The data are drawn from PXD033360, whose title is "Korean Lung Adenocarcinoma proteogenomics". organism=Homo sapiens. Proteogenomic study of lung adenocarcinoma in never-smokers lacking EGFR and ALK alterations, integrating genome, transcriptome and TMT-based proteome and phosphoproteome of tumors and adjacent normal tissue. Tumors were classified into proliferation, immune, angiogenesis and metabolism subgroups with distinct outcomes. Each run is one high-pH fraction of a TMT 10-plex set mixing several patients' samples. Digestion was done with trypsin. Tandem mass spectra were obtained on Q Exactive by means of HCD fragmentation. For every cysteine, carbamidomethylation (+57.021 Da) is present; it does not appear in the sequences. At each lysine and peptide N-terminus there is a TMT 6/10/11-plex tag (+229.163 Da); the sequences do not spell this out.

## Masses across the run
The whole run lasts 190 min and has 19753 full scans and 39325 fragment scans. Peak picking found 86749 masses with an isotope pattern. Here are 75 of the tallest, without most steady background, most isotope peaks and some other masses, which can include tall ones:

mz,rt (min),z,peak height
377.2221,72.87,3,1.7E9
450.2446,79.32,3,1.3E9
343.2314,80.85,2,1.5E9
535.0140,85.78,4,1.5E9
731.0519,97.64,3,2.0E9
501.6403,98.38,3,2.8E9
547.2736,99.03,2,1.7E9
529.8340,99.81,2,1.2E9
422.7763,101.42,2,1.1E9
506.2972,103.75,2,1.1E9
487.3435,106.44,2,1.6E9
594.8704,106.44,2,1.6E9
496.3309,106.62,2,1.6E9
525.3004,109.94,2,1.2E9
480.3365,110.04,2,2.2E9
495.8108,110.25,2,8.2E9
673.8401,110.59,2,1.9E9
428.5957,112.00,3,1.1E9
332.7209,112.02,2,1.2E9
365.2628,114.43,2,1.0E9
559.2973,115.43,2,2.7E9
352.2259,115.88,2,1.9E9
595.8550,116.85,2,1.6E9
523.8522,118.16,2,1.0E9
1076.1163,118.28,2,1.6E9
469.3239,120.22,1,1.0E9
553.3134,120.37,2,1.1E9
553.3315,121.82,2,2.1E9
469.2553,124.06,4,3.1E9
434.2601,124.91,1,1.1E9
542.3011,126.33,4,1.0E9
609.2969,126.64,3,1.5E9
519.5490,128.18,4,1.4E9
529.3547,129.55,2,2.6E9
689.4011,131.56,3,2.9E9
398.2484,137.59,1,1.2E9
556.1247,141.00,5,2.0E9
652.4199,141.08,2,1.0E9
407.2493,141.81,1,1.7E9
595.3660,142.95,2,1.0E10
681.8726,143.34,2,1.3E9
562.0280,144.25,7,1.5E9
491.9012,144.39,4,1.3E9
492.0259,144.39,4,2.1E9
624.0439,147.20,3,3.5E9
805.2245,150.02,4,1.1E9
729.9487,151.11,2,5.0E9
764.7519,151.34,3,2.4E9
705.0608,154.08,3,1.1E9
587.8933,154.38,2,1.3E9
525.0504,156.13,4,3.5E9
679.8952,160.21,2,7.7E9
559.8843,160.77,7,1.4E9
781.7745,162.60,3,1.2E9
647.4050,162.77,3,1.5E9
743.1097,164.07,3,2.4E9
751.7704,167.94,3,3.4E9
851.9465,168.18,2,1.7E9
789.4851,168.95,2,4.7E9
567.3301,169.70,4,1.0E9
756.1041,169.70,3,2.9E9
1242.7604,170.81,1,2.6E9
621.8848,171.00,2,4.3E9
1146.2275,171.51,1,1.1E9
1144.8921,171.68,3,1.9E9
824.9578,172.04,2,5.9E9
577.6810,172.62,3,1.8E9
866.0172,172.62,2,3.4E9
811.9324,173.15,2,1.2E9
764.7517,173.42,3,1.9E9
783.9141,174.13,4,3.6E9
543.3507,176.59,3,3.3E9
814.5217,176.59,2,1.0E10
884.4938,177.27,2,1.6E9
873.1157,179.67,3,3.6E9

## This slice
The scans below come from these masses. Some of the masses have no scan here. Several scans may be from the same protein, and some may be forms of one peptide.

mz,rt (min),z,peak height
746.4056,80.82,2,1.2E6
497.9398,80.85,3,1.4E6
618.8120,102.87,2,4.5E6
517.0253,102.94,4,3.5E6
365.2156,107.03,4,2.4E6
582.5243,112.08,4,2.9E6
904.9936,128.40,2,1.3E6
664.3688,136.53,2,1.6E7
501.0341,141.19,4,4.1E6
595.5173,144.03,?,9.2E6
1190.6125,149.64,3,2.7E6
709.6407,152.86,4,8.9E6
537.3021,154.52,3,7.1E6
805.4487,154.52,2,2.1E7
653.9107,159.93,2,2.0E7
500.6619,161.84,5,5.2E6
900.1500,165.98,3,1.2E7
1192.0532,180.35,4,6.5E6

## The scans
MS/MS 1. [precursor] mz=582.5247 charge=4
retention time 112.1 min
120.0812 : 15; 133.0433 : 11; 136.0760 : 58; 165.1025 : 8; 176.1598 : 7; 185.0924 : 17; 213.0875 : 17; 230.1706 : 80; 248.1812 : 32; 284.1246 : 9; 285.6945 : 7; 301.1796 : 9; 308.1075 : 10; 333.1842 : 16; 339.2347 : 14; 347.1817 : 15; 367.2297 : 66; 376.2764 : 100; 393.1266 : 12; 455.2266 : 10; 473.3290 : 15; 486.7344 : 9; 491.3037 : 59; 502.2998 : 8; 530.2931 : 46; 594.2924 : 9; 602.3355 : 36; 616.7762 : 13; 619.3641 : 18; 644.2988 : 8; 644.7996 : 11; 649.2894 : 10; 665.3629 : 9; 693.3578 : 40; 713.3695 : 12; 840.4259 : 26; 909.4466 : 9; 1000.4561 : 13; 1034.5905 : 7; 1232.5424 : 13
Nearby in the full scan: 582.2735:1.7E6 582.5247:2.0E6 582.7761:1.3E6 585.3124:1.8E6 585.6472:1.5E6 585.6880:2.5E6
Best hit: HYYFCM[Oxidation]MTEAEQDK (low); HYYFCMM[Oxidation]TEAEQDK (low)
Peak assignments for the first candidate: 376.2764 (y1 +K) | 491.3037 (y2 +D) | 619.3641 (y3 +Q) | 367.2297 (b1 +H) | 530.2931 (b2 +Y) | 693.3578 (b3 +Y) | 347.1817 (b3++) | 840.4259 (b4 +F) | 1000.4561 (b5 +C) | 602.3355 (y3-NH3) | 301.1796 (y3-H2O++) | 339.2347 (a1) | 502.2998 (a2) | 665.3629 (a3) | 308.1075 (internal-FC) | 120.0812 (imm F) | 133.0433 (imm C(cam)) | 136.0760 (imm Y) | 230.1706 (intact tag)

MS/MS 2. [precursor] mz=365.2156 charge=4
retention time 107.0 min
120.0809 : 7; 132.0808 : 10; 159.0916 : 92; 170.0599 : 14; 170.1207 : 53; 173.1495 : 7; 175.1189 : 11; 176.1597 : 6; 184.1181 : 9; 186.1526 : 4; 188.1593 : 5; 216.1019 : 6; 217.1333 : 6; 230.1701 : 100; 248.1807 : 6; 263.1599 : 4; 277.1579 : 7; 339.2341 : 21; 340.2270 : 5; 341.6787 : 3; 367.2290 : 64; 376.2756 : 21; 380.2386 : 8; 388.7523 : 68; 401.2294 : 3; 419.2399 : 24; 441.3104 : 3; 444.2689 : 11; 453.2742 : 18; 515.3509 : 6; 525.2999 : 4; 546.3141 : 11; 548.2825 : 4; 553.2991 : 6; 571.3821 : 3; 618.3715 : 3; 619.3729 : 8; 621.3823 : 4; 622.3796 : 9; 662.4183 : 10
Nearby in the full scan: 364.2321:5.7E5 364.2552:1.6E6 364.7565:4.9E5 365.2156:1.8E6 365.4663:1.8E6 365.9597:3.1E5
Best hit: HWEPFRK (high)
Peak assignments: 376.2756 (y1 +K) | 340.2270 (y3++ +FR) | 388.7523 (y4++ +P) | 453.2742 (y5++ +E) | 546.3141 (y6++ +W) | 367.2290 (b1 +H) | 184.1181 (b1++) | 277.1579 (b2++ +W) | 341.6787 (b3++ +E) | 515.3509 (y2-NH3) | 662.4183 (y3-NH3) | 380.2386 (y4-NH3++) | 444.2689 (y5-H2O++) | 339.2341 (a1) | 401.2294 (internal-PFR) | 120.0809 (imm F) | 159.0916 (imm W) | 230.1701 (intact tag)

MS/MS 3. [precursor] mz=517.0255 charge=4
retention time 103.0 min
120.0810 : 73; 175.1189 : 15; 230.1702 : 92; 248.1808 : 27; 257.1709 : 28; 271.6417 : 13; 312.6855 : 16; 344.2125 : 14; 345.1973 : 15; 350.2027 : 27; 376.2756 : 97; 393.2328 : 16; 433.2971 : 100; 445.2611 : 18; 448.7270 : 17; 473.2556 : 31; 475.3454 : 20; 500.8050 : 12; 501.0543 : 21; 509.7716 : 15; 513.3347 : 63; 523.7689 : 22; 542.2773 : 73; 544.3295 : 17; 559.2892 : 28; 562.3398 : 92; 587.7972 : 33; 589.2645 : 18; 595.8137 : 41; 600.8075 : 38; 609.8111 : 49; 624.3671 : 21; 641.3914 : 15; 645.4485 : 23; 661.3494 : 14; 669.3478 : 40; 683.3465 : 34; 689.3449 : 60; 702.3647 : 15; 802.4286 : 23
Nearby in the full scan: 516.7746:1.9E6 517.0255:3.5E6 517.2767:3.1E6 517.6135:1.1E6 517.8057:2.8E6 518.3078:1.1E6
Best hit: DEDRTSLATFHEGK isolated at M+1 (high)
Peak assignments: 376.2756 (y1 +K) | 433.2971 (y2 +G) | 562.3398 (y3 +E) | 350.2027 (y4++ +H) | 345.1973 (b1 +D) | 589.2645 (b3 +ED) | 523.7689 (b7++) | 559.2892 (b8++ +A) | 609.8111 (b9++ +T) | 683.3465 (b10++ +F) | 544.3295 (y3-H2O) | 600.8075 (b9-H2O++) | 120.0810 (imm F) | 230.1702 (intact tag)

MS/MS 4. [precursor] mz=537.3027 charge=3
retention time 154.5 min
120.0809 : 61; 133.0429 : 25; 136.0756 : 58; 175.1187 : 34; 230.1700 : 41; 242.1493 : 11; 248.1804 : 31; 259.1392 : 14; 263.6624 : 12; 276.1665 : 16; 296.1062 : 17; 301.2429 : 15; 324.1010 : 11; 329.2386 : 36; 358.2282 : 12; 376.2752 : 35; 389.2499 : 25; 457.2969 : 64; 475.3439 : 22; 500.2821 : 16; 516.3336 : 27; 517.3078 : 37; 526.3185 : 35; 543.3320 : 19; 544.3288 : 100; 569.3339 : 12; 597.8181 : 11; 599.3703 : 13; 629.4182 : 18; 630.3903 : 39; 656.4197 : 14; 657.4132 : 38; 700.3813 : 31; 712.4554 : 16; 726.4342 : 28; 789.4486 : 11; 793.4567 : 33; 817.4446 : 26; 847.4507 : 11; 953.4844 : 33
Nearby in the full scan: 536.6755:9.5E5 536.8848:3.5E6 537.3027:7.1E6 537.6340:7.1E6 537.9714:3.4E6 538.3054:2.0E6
Best hit: VQSLCYLQLTR (high)
Peak assignments: 175.1187 (y1 +R) | 276.1665 (y2 +T) | 389.2499 (y3 +L) | 517.3078 (y4 +Q) | 630.3903 (y5 +L) | 793.4567 (y6 +Y) | 953.4844 (y7 +C) | 329.2386 (b1 +V) | 457.2969 (b2 +Q) | 544.3288 (b3 +S) | 657.4132 (b4 +L) | 817.4446 (b5 +C) | 259.1392 (y2-NH3) | 500.2821 (y4-NH3) | 526.3185 (b3-H2O) | 301.2429 (a1) | 516.3336 (a3) | 629.4182 (a4) | 789.4486 (a5) | 242.1493 (internal-LQ) | 296.1062 (internal-CY-CO) | 324.1010 (internal-CY) | 133.0429 (imm C(cam)) | 136.0756 (imm Y) | 230.1700 (intact tag)

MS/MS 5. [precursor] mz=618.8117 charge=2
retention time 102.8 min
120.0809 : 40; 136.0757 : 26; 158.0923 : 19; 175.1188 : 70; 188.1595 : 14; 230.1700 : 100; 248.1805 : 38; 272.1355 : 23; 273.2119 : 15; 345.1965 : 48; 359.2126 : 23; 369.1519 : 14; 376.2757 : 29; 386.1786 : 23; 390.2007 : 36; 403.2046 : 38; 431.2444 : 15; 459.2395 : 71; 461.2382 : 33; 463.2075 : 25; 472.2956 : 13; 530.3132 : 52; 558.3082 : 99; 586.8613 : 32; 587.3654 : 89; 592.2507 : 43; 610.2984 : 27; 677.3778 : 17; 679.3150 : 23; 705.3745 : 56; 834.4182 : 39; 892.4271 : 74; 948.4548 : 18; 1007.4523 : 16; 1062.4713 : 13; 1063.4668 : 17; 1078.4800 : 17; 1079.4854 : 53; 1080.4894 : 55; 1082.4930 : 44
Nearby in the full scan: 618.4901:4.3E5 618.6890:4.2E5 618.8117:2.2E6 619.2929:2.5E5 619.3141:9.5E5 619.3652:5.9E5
Best hit: DNVFENNR (high)
Peak assignments: 175.1188 (y1 +R) | 403.2046 (y3 +NN) | 679.3150 (y5 +FE) | 892.4271 (y7 +NV) | 345.1965 (b1 +D) | 459.2395 (b2 +N) | 558.3082 (b3 +V) | 705.3745 (b4 +F) | 834.4182 (b5 +E) | 948.4548 (b6 +N) | 158.0923 (y1-NH3) | 272.1355 (y2-NH3) | 386.1786 (y3-NH3) | 431.2444 (a2) | 530.3132 (a3) | 677.3778 (a4) | 610.2984 (prec-NH3++) | 120.0809 (imm F) | 230.1700 (intact tag)

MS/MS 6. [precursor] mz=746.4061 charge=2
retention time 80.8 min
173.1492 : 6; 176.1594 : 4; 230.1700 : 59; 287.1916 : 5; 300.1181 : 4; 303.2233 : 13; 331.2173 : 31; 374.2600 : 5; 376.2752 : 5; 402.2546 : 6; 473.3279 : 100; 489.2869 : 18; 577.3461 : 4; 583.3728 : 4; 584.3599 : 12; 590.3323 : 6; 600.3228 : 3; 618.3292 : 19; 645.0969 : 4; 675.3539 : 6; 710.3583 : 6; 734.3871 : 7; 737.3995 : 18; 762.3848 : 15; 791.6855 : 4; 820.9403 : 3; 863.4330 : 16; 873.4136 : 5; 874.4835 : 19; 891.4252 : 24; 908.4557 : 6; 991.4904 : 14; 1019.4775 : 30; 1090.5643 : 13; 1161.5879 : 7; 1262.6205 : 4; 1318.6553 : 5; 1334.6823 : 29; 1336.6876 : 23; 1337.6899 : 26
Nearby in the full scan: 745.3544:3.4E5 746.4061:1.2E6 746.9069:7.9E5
Best hit: TASEGSEQPK (high)
Peak assignments: 376.2752 (y1 +K) | 473.3279 (y2 +P) | 874.4835 (y6) | 1090.5643 (y8 +SE) | 1161.5879 (y9 +A) | 331.2173 (b1 +T) | 402.2546 (b2 +A) | 489.2869 (b3 +S) | 618.3292 (b4 +E) | 675.3539 (b5 +G) | 762.3848 (b6 +S) | 891.4252 (b7 +E) | 1019.4775 (b8 +Q) | 583.3728 (y3-H2O) | 584.3599 (y3-NH3) | 600.3228 (b4-H2O) | 873.4136 (b7-H2O) | 303.2233 (a1) | 374.2600 (a2) | 590.3323 (a4) | 734.3871 (a6) | 863.4330 (a7) | 991.4904 (a8) | 737.3995 (prec-H2O++) | 230.1700 (intact tag)

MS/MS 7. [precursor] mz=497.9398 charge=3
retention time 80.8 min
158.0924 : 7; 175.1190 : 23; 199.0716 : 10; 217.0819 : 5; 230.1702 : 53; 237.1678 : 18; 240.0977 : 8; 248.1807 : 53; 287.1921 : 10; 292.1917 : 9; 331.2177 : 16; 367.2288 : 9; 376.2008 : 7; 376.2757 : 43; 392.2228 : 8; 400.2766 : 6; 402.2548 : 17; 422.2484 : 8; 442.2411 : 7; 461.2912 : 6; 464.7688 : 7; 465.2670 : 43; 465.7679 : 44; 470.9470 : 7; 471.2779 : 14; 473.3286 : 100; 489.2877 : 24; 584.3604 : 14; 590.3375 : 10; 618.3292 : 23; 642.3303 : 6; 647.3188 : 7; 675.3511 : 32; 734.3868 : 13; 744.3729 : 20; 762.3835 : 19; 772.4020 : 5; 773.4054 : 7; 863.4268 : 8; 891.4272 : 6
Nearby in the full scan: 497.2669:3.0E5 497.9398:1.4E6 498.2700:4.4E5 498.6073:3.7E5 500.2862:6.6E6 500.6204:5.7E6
The same neutral mass as scan 6, in a different charge state and at about the same time. Shared peaks include that scan's b2, b3, b4, b5, b6, b7, y1 and y2.
Best hit: TASEGSEQPK (high)
Peak assignments: 376.2757 (y1 +K) | 473.3286 (y2 +P) | 237.1678 (y2++) | 331.2177 (b1 +T) | 402.2548 (b2 +A) | 489.2877 (b3 +S) | 618.3292 (b4 +E) | 675.3511 (b5 +G) | 762.3835 (b6 +S) | 891.4272 (b7 +E) | 584.3604 (y3-NH3) | 471.2779 (b3-H2O) | 744.3729 (b6-H2O) | 461.2912 (a3) | 590.3375 (a4) | 734.3868 (a6) | 863.4268 (a7) | 199.0716 (internal-SE-H2O) | 217.0819 (internal-SE) | 230.1702 (intact tag)

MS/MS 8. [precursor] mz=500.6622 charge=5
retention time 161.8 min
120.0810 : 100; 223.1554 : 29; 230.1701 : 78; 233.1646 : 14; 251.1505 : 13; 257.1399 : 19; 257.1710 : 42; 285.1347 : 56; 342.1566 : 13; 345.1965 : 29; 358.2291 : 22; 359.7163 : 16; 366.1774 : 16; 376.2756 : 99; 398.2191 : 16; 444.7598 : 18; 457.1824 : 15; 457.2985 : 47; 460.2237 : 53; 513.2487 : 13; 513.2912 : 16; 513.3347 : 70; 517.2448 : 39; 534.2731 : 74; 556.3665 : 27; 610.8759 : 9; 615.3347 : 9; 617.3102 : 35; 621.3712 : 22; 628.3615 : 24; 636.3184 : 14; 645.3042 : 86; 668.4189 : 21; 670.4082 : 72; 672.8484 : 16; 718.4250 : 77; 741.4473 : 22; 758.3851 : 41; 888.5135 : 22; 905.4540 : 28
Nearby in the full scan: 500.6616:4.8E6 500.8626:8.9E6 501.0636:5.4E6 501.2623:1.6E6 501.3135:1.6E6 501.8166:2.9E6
Best hit: DDGQLFHIDFGHFLDHK (high)
Peak assignments: 376.2756 (y1 +K) | 513.3347 (y2 +H) | 257.1710 (y2++) | 628.3615 (y3 +D) | 741.4473 (y4 +L) | 888.5135 (y5 +F) | 444.7598 (y5++) | 513.2912 (y6++ +H) | 615.3347 (y8++ +FG) | 672.8484 (y9++ +D) | 345.1965 (b1 +D) | 460.2237 (b2 +D) | 517.2448 (b3 +G) | 645.3042 (b4 +Q) | 758.3851 (b5 +L) | 905.4540 (b6 +F) | 513.2487 (b7-NH3++) | 617.3102 (a4) | 223.1554 (internal-HI-CO) | 251.1505 (internal-HI) | 257.1399 (internal-FH-CO) | 285.1347 (internal-FH) | 342.1566 (internal-FGH) | 366.1774 (internal-HID) | 398.2191 (internal-LFH) | 457.1824 (internal-DFGH) | 120.0810 (imm F) | 230.1701 (intact tag)
Another precursor seems to contribute: QVVNIPSFIVR (3+, m/z 500.97): 457.2985 (b2) | 556.3665 (b3) | 621.3712 (y5) | 670.4082 (b4) | 718.4250 (y6)

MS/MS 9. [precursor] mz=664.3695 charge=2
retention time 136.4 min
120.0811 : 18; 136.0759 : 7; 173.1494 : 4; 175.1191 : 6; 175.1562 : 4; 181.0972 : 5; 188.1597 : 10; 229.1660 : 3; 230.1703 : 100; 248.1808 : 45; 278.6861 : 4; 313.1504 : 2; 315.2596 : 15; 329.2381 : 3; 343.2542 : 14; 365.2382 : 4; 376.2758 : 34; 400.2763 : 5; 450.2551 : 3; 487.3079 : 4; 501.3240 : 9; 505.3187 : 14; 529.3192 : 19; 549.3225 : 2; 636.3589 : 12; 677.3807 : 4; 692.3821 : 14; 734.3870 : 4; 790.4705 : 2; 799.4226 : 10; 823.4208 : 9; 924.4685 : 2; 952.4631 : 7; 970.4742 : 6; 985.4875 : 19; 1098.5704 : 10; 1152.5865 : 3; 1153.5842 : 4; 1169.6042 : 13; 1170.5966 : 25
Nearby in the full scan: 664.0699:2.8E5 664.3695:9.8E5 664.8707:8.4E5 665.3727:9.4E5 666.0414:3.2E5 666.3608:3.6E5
Best hit: LGEYMEK (high)
Peak assignments: 376.2758 (y1 +K) | 505.3187 (y2 +E) | 636.3589 (y3 +M) | 799.4226 (y4 +Y) | 985.4875 (y6 +GE) | 343.2542 (b1 +L) | 400.2763 (b2 +G) | 529.3192 (b3 +E) | 692.3821 (b4 +Y) | 823.4208 (b5 +M) | 952.4631 (b6 +E) | 487.3079 (y2-H2O) | 315.2596 (a1) | 501.3240 (a3) | 924.4685 (a6) | 136.0759 (imm Y) | 230.1703 (intact tag)

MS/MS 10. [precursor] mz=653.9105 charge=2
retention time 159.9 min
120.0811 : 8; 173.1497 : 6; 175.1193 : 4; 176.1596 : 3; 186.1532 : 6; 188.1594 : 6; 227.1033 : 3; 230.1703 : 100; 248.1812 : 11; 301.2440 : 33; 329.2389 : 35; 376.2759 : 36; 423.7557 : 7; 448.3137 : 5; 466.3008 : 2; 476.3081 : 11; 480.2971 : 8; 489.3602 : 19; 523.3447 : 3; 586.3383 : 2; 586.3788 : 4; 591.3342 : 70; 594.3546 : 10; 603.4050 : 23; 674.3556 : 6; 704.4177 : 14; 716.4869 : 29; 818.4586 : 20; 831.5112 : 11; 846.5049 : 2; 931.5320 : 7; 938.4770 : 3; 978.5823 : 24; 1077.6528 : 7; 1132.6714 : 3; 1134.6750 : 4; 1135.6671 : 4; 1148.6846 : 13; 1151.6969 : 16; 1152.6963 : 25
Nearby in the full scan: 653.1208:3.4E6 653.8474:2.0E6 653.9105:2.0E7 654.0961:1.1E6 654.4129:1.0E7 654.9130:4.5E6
Best hit: VFDINLK (high)
Peak assignments: 376.2759 (y1 +K) | 489.3602 (y2 +L) | 603.4050 (y3 +N) | 716.4869 (y4 +I) | 831.5112 (y5 +D) | 978.5823 (y6 +F) | 329.2389 (b1 +V) | 476.3081 (b2 +F) | 591.3342 (b3 +D) | 704.4177 (b4 +I) | 818.4586 (b5 +N) | 586.3788 (y3-NH3) | 301.2440 (a1) | 448.3137 (a2) | 120.0811 (imm F) | 230.1703 (intact tag)

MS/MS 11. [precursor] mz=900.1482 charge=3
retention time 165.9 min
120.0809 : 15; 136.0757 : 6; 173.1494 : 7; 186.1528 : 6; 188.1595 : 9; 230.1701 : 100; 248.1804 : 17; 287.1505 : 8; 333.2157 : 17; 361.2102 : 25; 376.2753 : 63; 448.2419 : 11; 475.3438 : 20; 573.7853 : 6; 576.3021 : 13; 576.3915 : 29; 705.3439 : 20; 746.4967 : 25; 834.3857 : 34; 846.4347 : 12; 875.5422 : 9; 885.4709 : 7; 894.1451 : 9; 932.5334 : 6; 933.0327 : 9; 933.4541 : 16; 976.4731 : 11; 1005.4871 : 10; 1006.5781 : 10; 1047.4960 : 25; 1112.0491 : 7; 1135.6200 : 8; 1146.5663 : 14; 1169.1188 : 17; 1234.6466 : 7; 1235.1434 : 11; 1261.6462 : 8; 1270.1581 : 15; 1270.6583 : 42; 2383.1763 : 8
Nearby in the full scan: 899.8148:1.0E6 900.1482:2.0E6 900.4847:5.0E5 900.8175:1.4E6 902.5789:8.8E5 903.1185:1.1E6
Best hit: MSQEEVNVFRLEMEGITVK isolated at M+1 (high)
Peak assignments: 376.2753 (y1 +K) | 475.3438 (y2 +V) | 576.3915 (y3 +T) | 746.4967 (y5 +GI) | 875.5422 (y6 +E) | 1006.5781 (y7 +M) | 1135.6200 (y8 +E) | 932.5334 (y14++) | 1169.1188 (y18++) | 361.2102 (b1 +M) | 448.2419 (b2 +S) | 576.3021 (b3 +Q) | 705.3439 (b4 +E) | 834.3857 (b5 +E) | 933.4541 (b6 +V) | 1047.4960 (b7 +N) | 1146.5663 (b8 +V) | 846.4347 (b12++) | 976.4731 (b14++ +ME) | 1112.0491 (b17++ +GIT) | 333.2157 (a1) | 894.1451 (prec-NH3+++) | 120.0809 (imm F) | 230.1701 (intact tag) | 933.0327 (y14++ isotope)

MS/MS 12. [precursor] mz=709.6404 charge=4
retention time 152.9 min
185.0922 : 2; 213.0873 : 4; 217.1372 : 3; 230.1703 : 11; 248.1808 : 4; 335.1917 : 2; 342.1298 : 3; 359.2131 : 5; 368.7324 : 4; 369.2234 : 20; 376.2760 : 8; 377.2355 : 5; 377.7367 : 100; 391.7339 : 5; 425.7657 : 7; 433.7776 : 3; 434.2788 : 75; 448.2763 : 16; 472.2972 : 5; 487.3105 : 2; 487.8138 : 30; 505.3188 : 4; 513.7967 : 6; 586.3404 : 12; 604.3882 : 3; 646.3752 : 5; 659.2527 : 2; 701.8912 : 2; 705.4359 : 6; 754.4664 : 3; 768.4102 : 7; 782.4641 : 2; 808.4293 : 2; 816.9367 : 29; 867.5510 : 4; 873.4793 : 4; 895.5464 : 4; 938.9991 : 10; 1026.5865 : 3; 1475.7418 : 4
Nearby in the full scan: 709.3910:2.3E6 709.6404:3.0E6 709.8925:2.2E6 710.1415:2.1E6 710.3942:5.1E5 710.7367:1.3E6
Best hit: ELNM[Oxidation]IIMLPDETTDLRTVEK (fairly high)
Peak assignments: 376.2760 (y1 +K) | 505.3188 (y2 +E) | 604.3882 (y3 +V) | 705.4359 (y4 +T) | 487.8138 (y6++ +LR) | 646.3752 (y9++ +TTD) | 768.4102 (y11++ +DE) | 816.9367 (y12++ +P) | 873.4793 (y13++ +L) | 938.9991 (y14++ +M) | 359.2131 (b1 +E) | 472.2972 (b2 +L) | 586.3404 (b3 +N) | 487.3105 (y2-H2O) | 701.8912 (y10-H2O++) | 808.4293 (y12-NH3++) | 782.4641 (b5-CH4SO) | 895.5464 (b6-CH4SO) | 1026.5865 (b7-CH4SO) | 342.1298 (internal-PDE) | 659.2527 (internal-PDETTD) | 230.1703 (intact tag)

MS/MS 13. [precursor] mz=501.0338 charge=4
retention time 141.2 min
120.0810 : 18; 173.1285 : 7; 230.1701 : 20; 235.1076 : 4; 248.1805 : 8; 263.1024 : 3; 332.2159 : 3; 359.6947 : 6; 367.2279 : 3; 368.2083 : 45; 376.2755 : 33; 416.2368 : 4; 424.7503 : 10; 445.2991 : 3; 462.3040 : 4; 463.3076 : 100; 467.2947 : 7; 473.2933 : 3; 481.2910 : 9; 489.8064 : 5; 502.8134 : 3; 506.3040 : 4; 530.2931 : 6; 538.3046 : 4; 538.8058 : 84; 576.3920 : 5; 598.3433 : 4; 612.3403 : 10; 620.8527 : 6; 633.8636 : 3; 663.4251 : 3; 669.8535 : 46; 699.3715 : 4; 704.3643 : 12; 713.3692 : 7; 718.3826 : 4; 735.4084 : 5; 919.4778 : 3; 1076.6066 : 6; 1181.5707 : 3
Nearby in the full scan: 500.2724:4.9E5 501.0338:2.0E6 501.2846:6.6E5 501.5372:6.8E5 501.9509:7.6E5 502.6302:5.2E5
Best hit: HRPDLLDFDSLSK (high)
Peak assignments: 376.2755 (y1 +K) | 463.3076 (y2 +S) | 576.3920 (y3 +L) | 663.4251 (y4 +S) | 332.2159 (y4++) | 633.8636 (y9++) | 367.2279 (b1 +H) | 735.4084 (b4 +RPD) | 368.2083 (b4++) | 424.7503 (b5++ +L) | 481.2910 (b6++ +L) | 1076.6066 (b7 +D) | 538.8058 (b7++) | 612.3403 (b8++ +F) | 669.8535 (b9++ +D) | 713.3692 (b10++ +S) | 445.2991 (y2-H2O) | 506.3040 (b2-NH3) | 718.3826 (b4-NH3) | 359.6947 (b4-NH3++) | 416.2368 (b5-NH3++) | 530.2931 (b7-NH3++) | 704.3643 (b10-H2O++) | 235.1076 (internal-DF-CO) | 263.1024 (internal-DF) | 120.0810 (imm F) | 230.1701 (intact tag)

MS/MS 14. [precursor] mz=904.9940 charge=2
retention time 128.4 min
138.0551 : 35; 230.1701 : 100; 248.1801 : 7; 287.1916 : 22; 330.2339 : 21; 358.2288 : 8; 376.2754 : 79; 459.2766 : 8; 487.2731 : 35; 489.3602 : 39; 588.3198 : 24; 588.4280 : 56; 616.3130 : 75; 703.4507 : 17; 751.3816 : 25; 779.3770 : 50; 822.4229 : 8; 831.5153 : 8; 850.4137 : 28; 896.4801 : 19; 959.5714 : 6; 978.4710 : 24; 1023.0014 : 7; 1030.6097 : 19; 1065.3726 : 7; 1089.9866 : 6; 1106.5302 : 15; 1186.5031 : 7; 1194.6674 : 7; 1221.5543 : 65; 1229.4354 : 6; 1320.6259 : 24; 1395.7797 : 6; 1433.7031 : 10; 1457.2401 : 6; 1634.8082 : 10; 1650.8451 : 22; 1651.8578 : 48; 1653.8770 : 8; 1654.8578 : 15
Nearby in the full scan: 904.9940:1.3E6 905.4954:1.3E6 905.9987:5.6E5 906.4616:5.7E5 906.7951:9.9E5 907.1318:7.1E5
Best hit: GAEEYAQQDVLK (high)
Peak assignments: 376.2754 (y1 +K) | 489.3602 (y2 +L) | 588.4280 (y3 +V) | 703.4507 (y4 +D) | 831.5153 (y5 +Q) | 959.5714 (y6 +Q) | 1030.6097 (y7 +A) | 287.1916 (b1 +G) | 358.2288 (b2 +A) | 487.2731 (b3 +E) | 616.3130 (b4 +E) | 779.3770 (b5 +Y) | 850.4137 (b6 +A) | 978.4710 (b7 +Q) | 1106.5302 (b8 +Q) | 1221.5543 (b9 +D) | 1320.6259 (b10 +V) | 1433.7031 (b11 +L) | 330.2339 (a2) | 459.2766 (a3) | 588.3198 (a4) | 751.3816 (a5) | 822.4229 (a6) | 896.4801 (prec-NH3++) | 230.1701 (intact tag)

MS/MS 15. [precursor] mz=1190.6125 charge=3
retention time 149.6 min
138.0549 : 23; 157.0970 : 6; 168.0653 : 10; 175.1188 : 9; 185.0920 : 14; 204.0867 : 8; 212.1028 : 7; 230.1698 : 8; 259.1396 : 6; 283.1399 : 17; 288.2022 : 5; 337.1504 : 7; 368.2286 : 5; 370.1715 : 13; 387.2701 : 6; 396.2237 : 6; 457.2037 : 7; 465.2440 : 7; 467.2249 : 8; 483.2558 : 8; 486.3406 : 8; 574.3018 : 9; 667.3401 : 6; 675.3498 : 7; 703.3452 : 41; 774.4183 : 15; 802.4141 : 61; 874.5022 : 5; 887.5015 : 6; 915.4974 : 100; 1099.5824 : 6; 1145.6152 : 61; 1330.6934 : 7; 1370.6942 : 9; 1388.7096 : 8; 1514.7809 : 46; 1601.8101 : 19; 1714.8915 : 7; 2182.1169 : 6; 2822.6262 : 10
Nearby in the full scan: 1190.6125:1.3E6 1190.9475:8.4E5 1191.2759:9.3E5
Best hit: SQEEVLPSSTTPSPGGALSPSGQPSSSATEVVLR isolated at M+1 (fairly high)
Peak assignments: 175.1188 (y1 +R) | 288.2022 (y2 +L) | 387.2701 (y3 +V) | 486.3406 (y4 +V) | 874.5022 (y8) | 1145.6152 (y11 +PSS) | 1330.6934 (y13 +GQ) | 1514.7809 (y15 +PS) | 1601.8101 (y16 +S) | 1714.8915 (y17 +L) | 574.3018 (b3 +SQE) | 703.3452 (b4 +E) | 802.4141 (b5 +V) | 915.4974 (b6 +L) | 1099.5824 (b8 +PS) | 1388.7096 (b11 +STT) | 1370.6942 (b11-H2O) | 675.3498 (a4) | 774.4183 (a5) | 887.5015 (a6) | 157.0970 (internal-PS-CO) | 185.0920 (internal-PS) | 212.1028 (internal-PGG) | 283.1399 (internal-GQP) | 370.1715 (internal-PSGQ) | 396.2237 (internal-PGGAL) | 467.2249 (internal-PSGQP) | 483.2558 (internal-PGGALS) | 230.1698 (intact tag)

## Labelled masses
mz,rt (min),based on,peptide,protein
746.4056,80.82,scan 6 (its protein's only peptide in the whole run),TASEGSEQPK,BIN2 (rests on one peptide)
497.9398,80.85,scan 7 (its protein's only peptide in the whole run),TASEGSEQPK,BIN2 (rests on one peptide)
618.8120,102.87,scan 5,DNVFENNR,MICALL1
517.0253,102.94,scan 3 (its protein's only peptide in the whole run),DEDRTSLATFHEGK isolated at M+1,WDFY1 (rests on one peptide)
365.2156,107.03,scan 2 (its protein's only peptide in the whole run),HWEPFRK,TMCO4 (rests on one peptide)
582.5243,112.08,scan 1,HYYFCM[Oxidation]MTEAEQDK (site uncertain),NIBAN2
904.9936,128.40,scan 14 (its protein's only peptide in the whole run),GAEEYAQQDVLK,CNP (rests on one peptide)
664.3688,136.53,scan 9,LGEYMEK,NIBAN2
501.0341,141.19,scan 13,HRPDLLDFDSLSK,MICALL1
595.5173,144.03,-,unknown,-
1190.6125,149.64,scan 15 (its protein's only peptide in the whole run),SQEEVLPSSTTPSPGGALSPSGQPSSSATEVVLR isolated at M+1,BIN2 (rests on one peptide)
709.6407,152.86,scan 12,ELNM[Oxidation]IIMLPDETTDLRTVEK,SERPINB6
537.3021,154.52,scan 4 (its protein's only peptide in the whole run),VQSLCYLQLTR,WDFY1 (rests on one peptide)
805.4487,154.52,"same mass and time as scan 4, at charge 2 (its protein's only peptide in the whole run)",VQSLCYLQLTR,WDFY1 (rests on one peptide)
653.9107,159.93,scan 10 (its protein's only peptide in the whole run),VFDINLK,MNDA (rests on one peptide)
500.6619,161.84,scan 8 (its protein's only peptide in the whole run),DDGQLFHIDFGHFLDHK,PIK3CA (rests on one peptide)
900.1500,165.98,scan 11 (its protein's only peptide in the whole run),MSQEEVNVFRLEMEGITVK isolated at M+1,DDX46 (rests on one peptide)
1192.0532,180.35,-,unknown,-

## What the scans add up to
- Scans 1 and 9: 2 peptides of Protein Niban 2 (NIBAN2, Q96TA1). These scans cover residues 169-182 and 385-391 of its 746 residues.
- Scans 3 and 4: 2 peptides of WD repeat and FYVE domain-containing protein 1 (WDFY1, Q8IWB7). These scans cover residues 245-255 and 353-366 of its 410 residues.
- Scans 5 and 13: 2 peptides of MICAL-like protein 1 (MICALL1, Q8N3F8). These scans cover residues 44-64 of its 863 residues.
- Scans 6, 7 and 15: 2 peptides of Bridging integrator 2 (BIN2, Q9UBW5). These scans cover residues 357-390 and 393-402 of its 565 residues.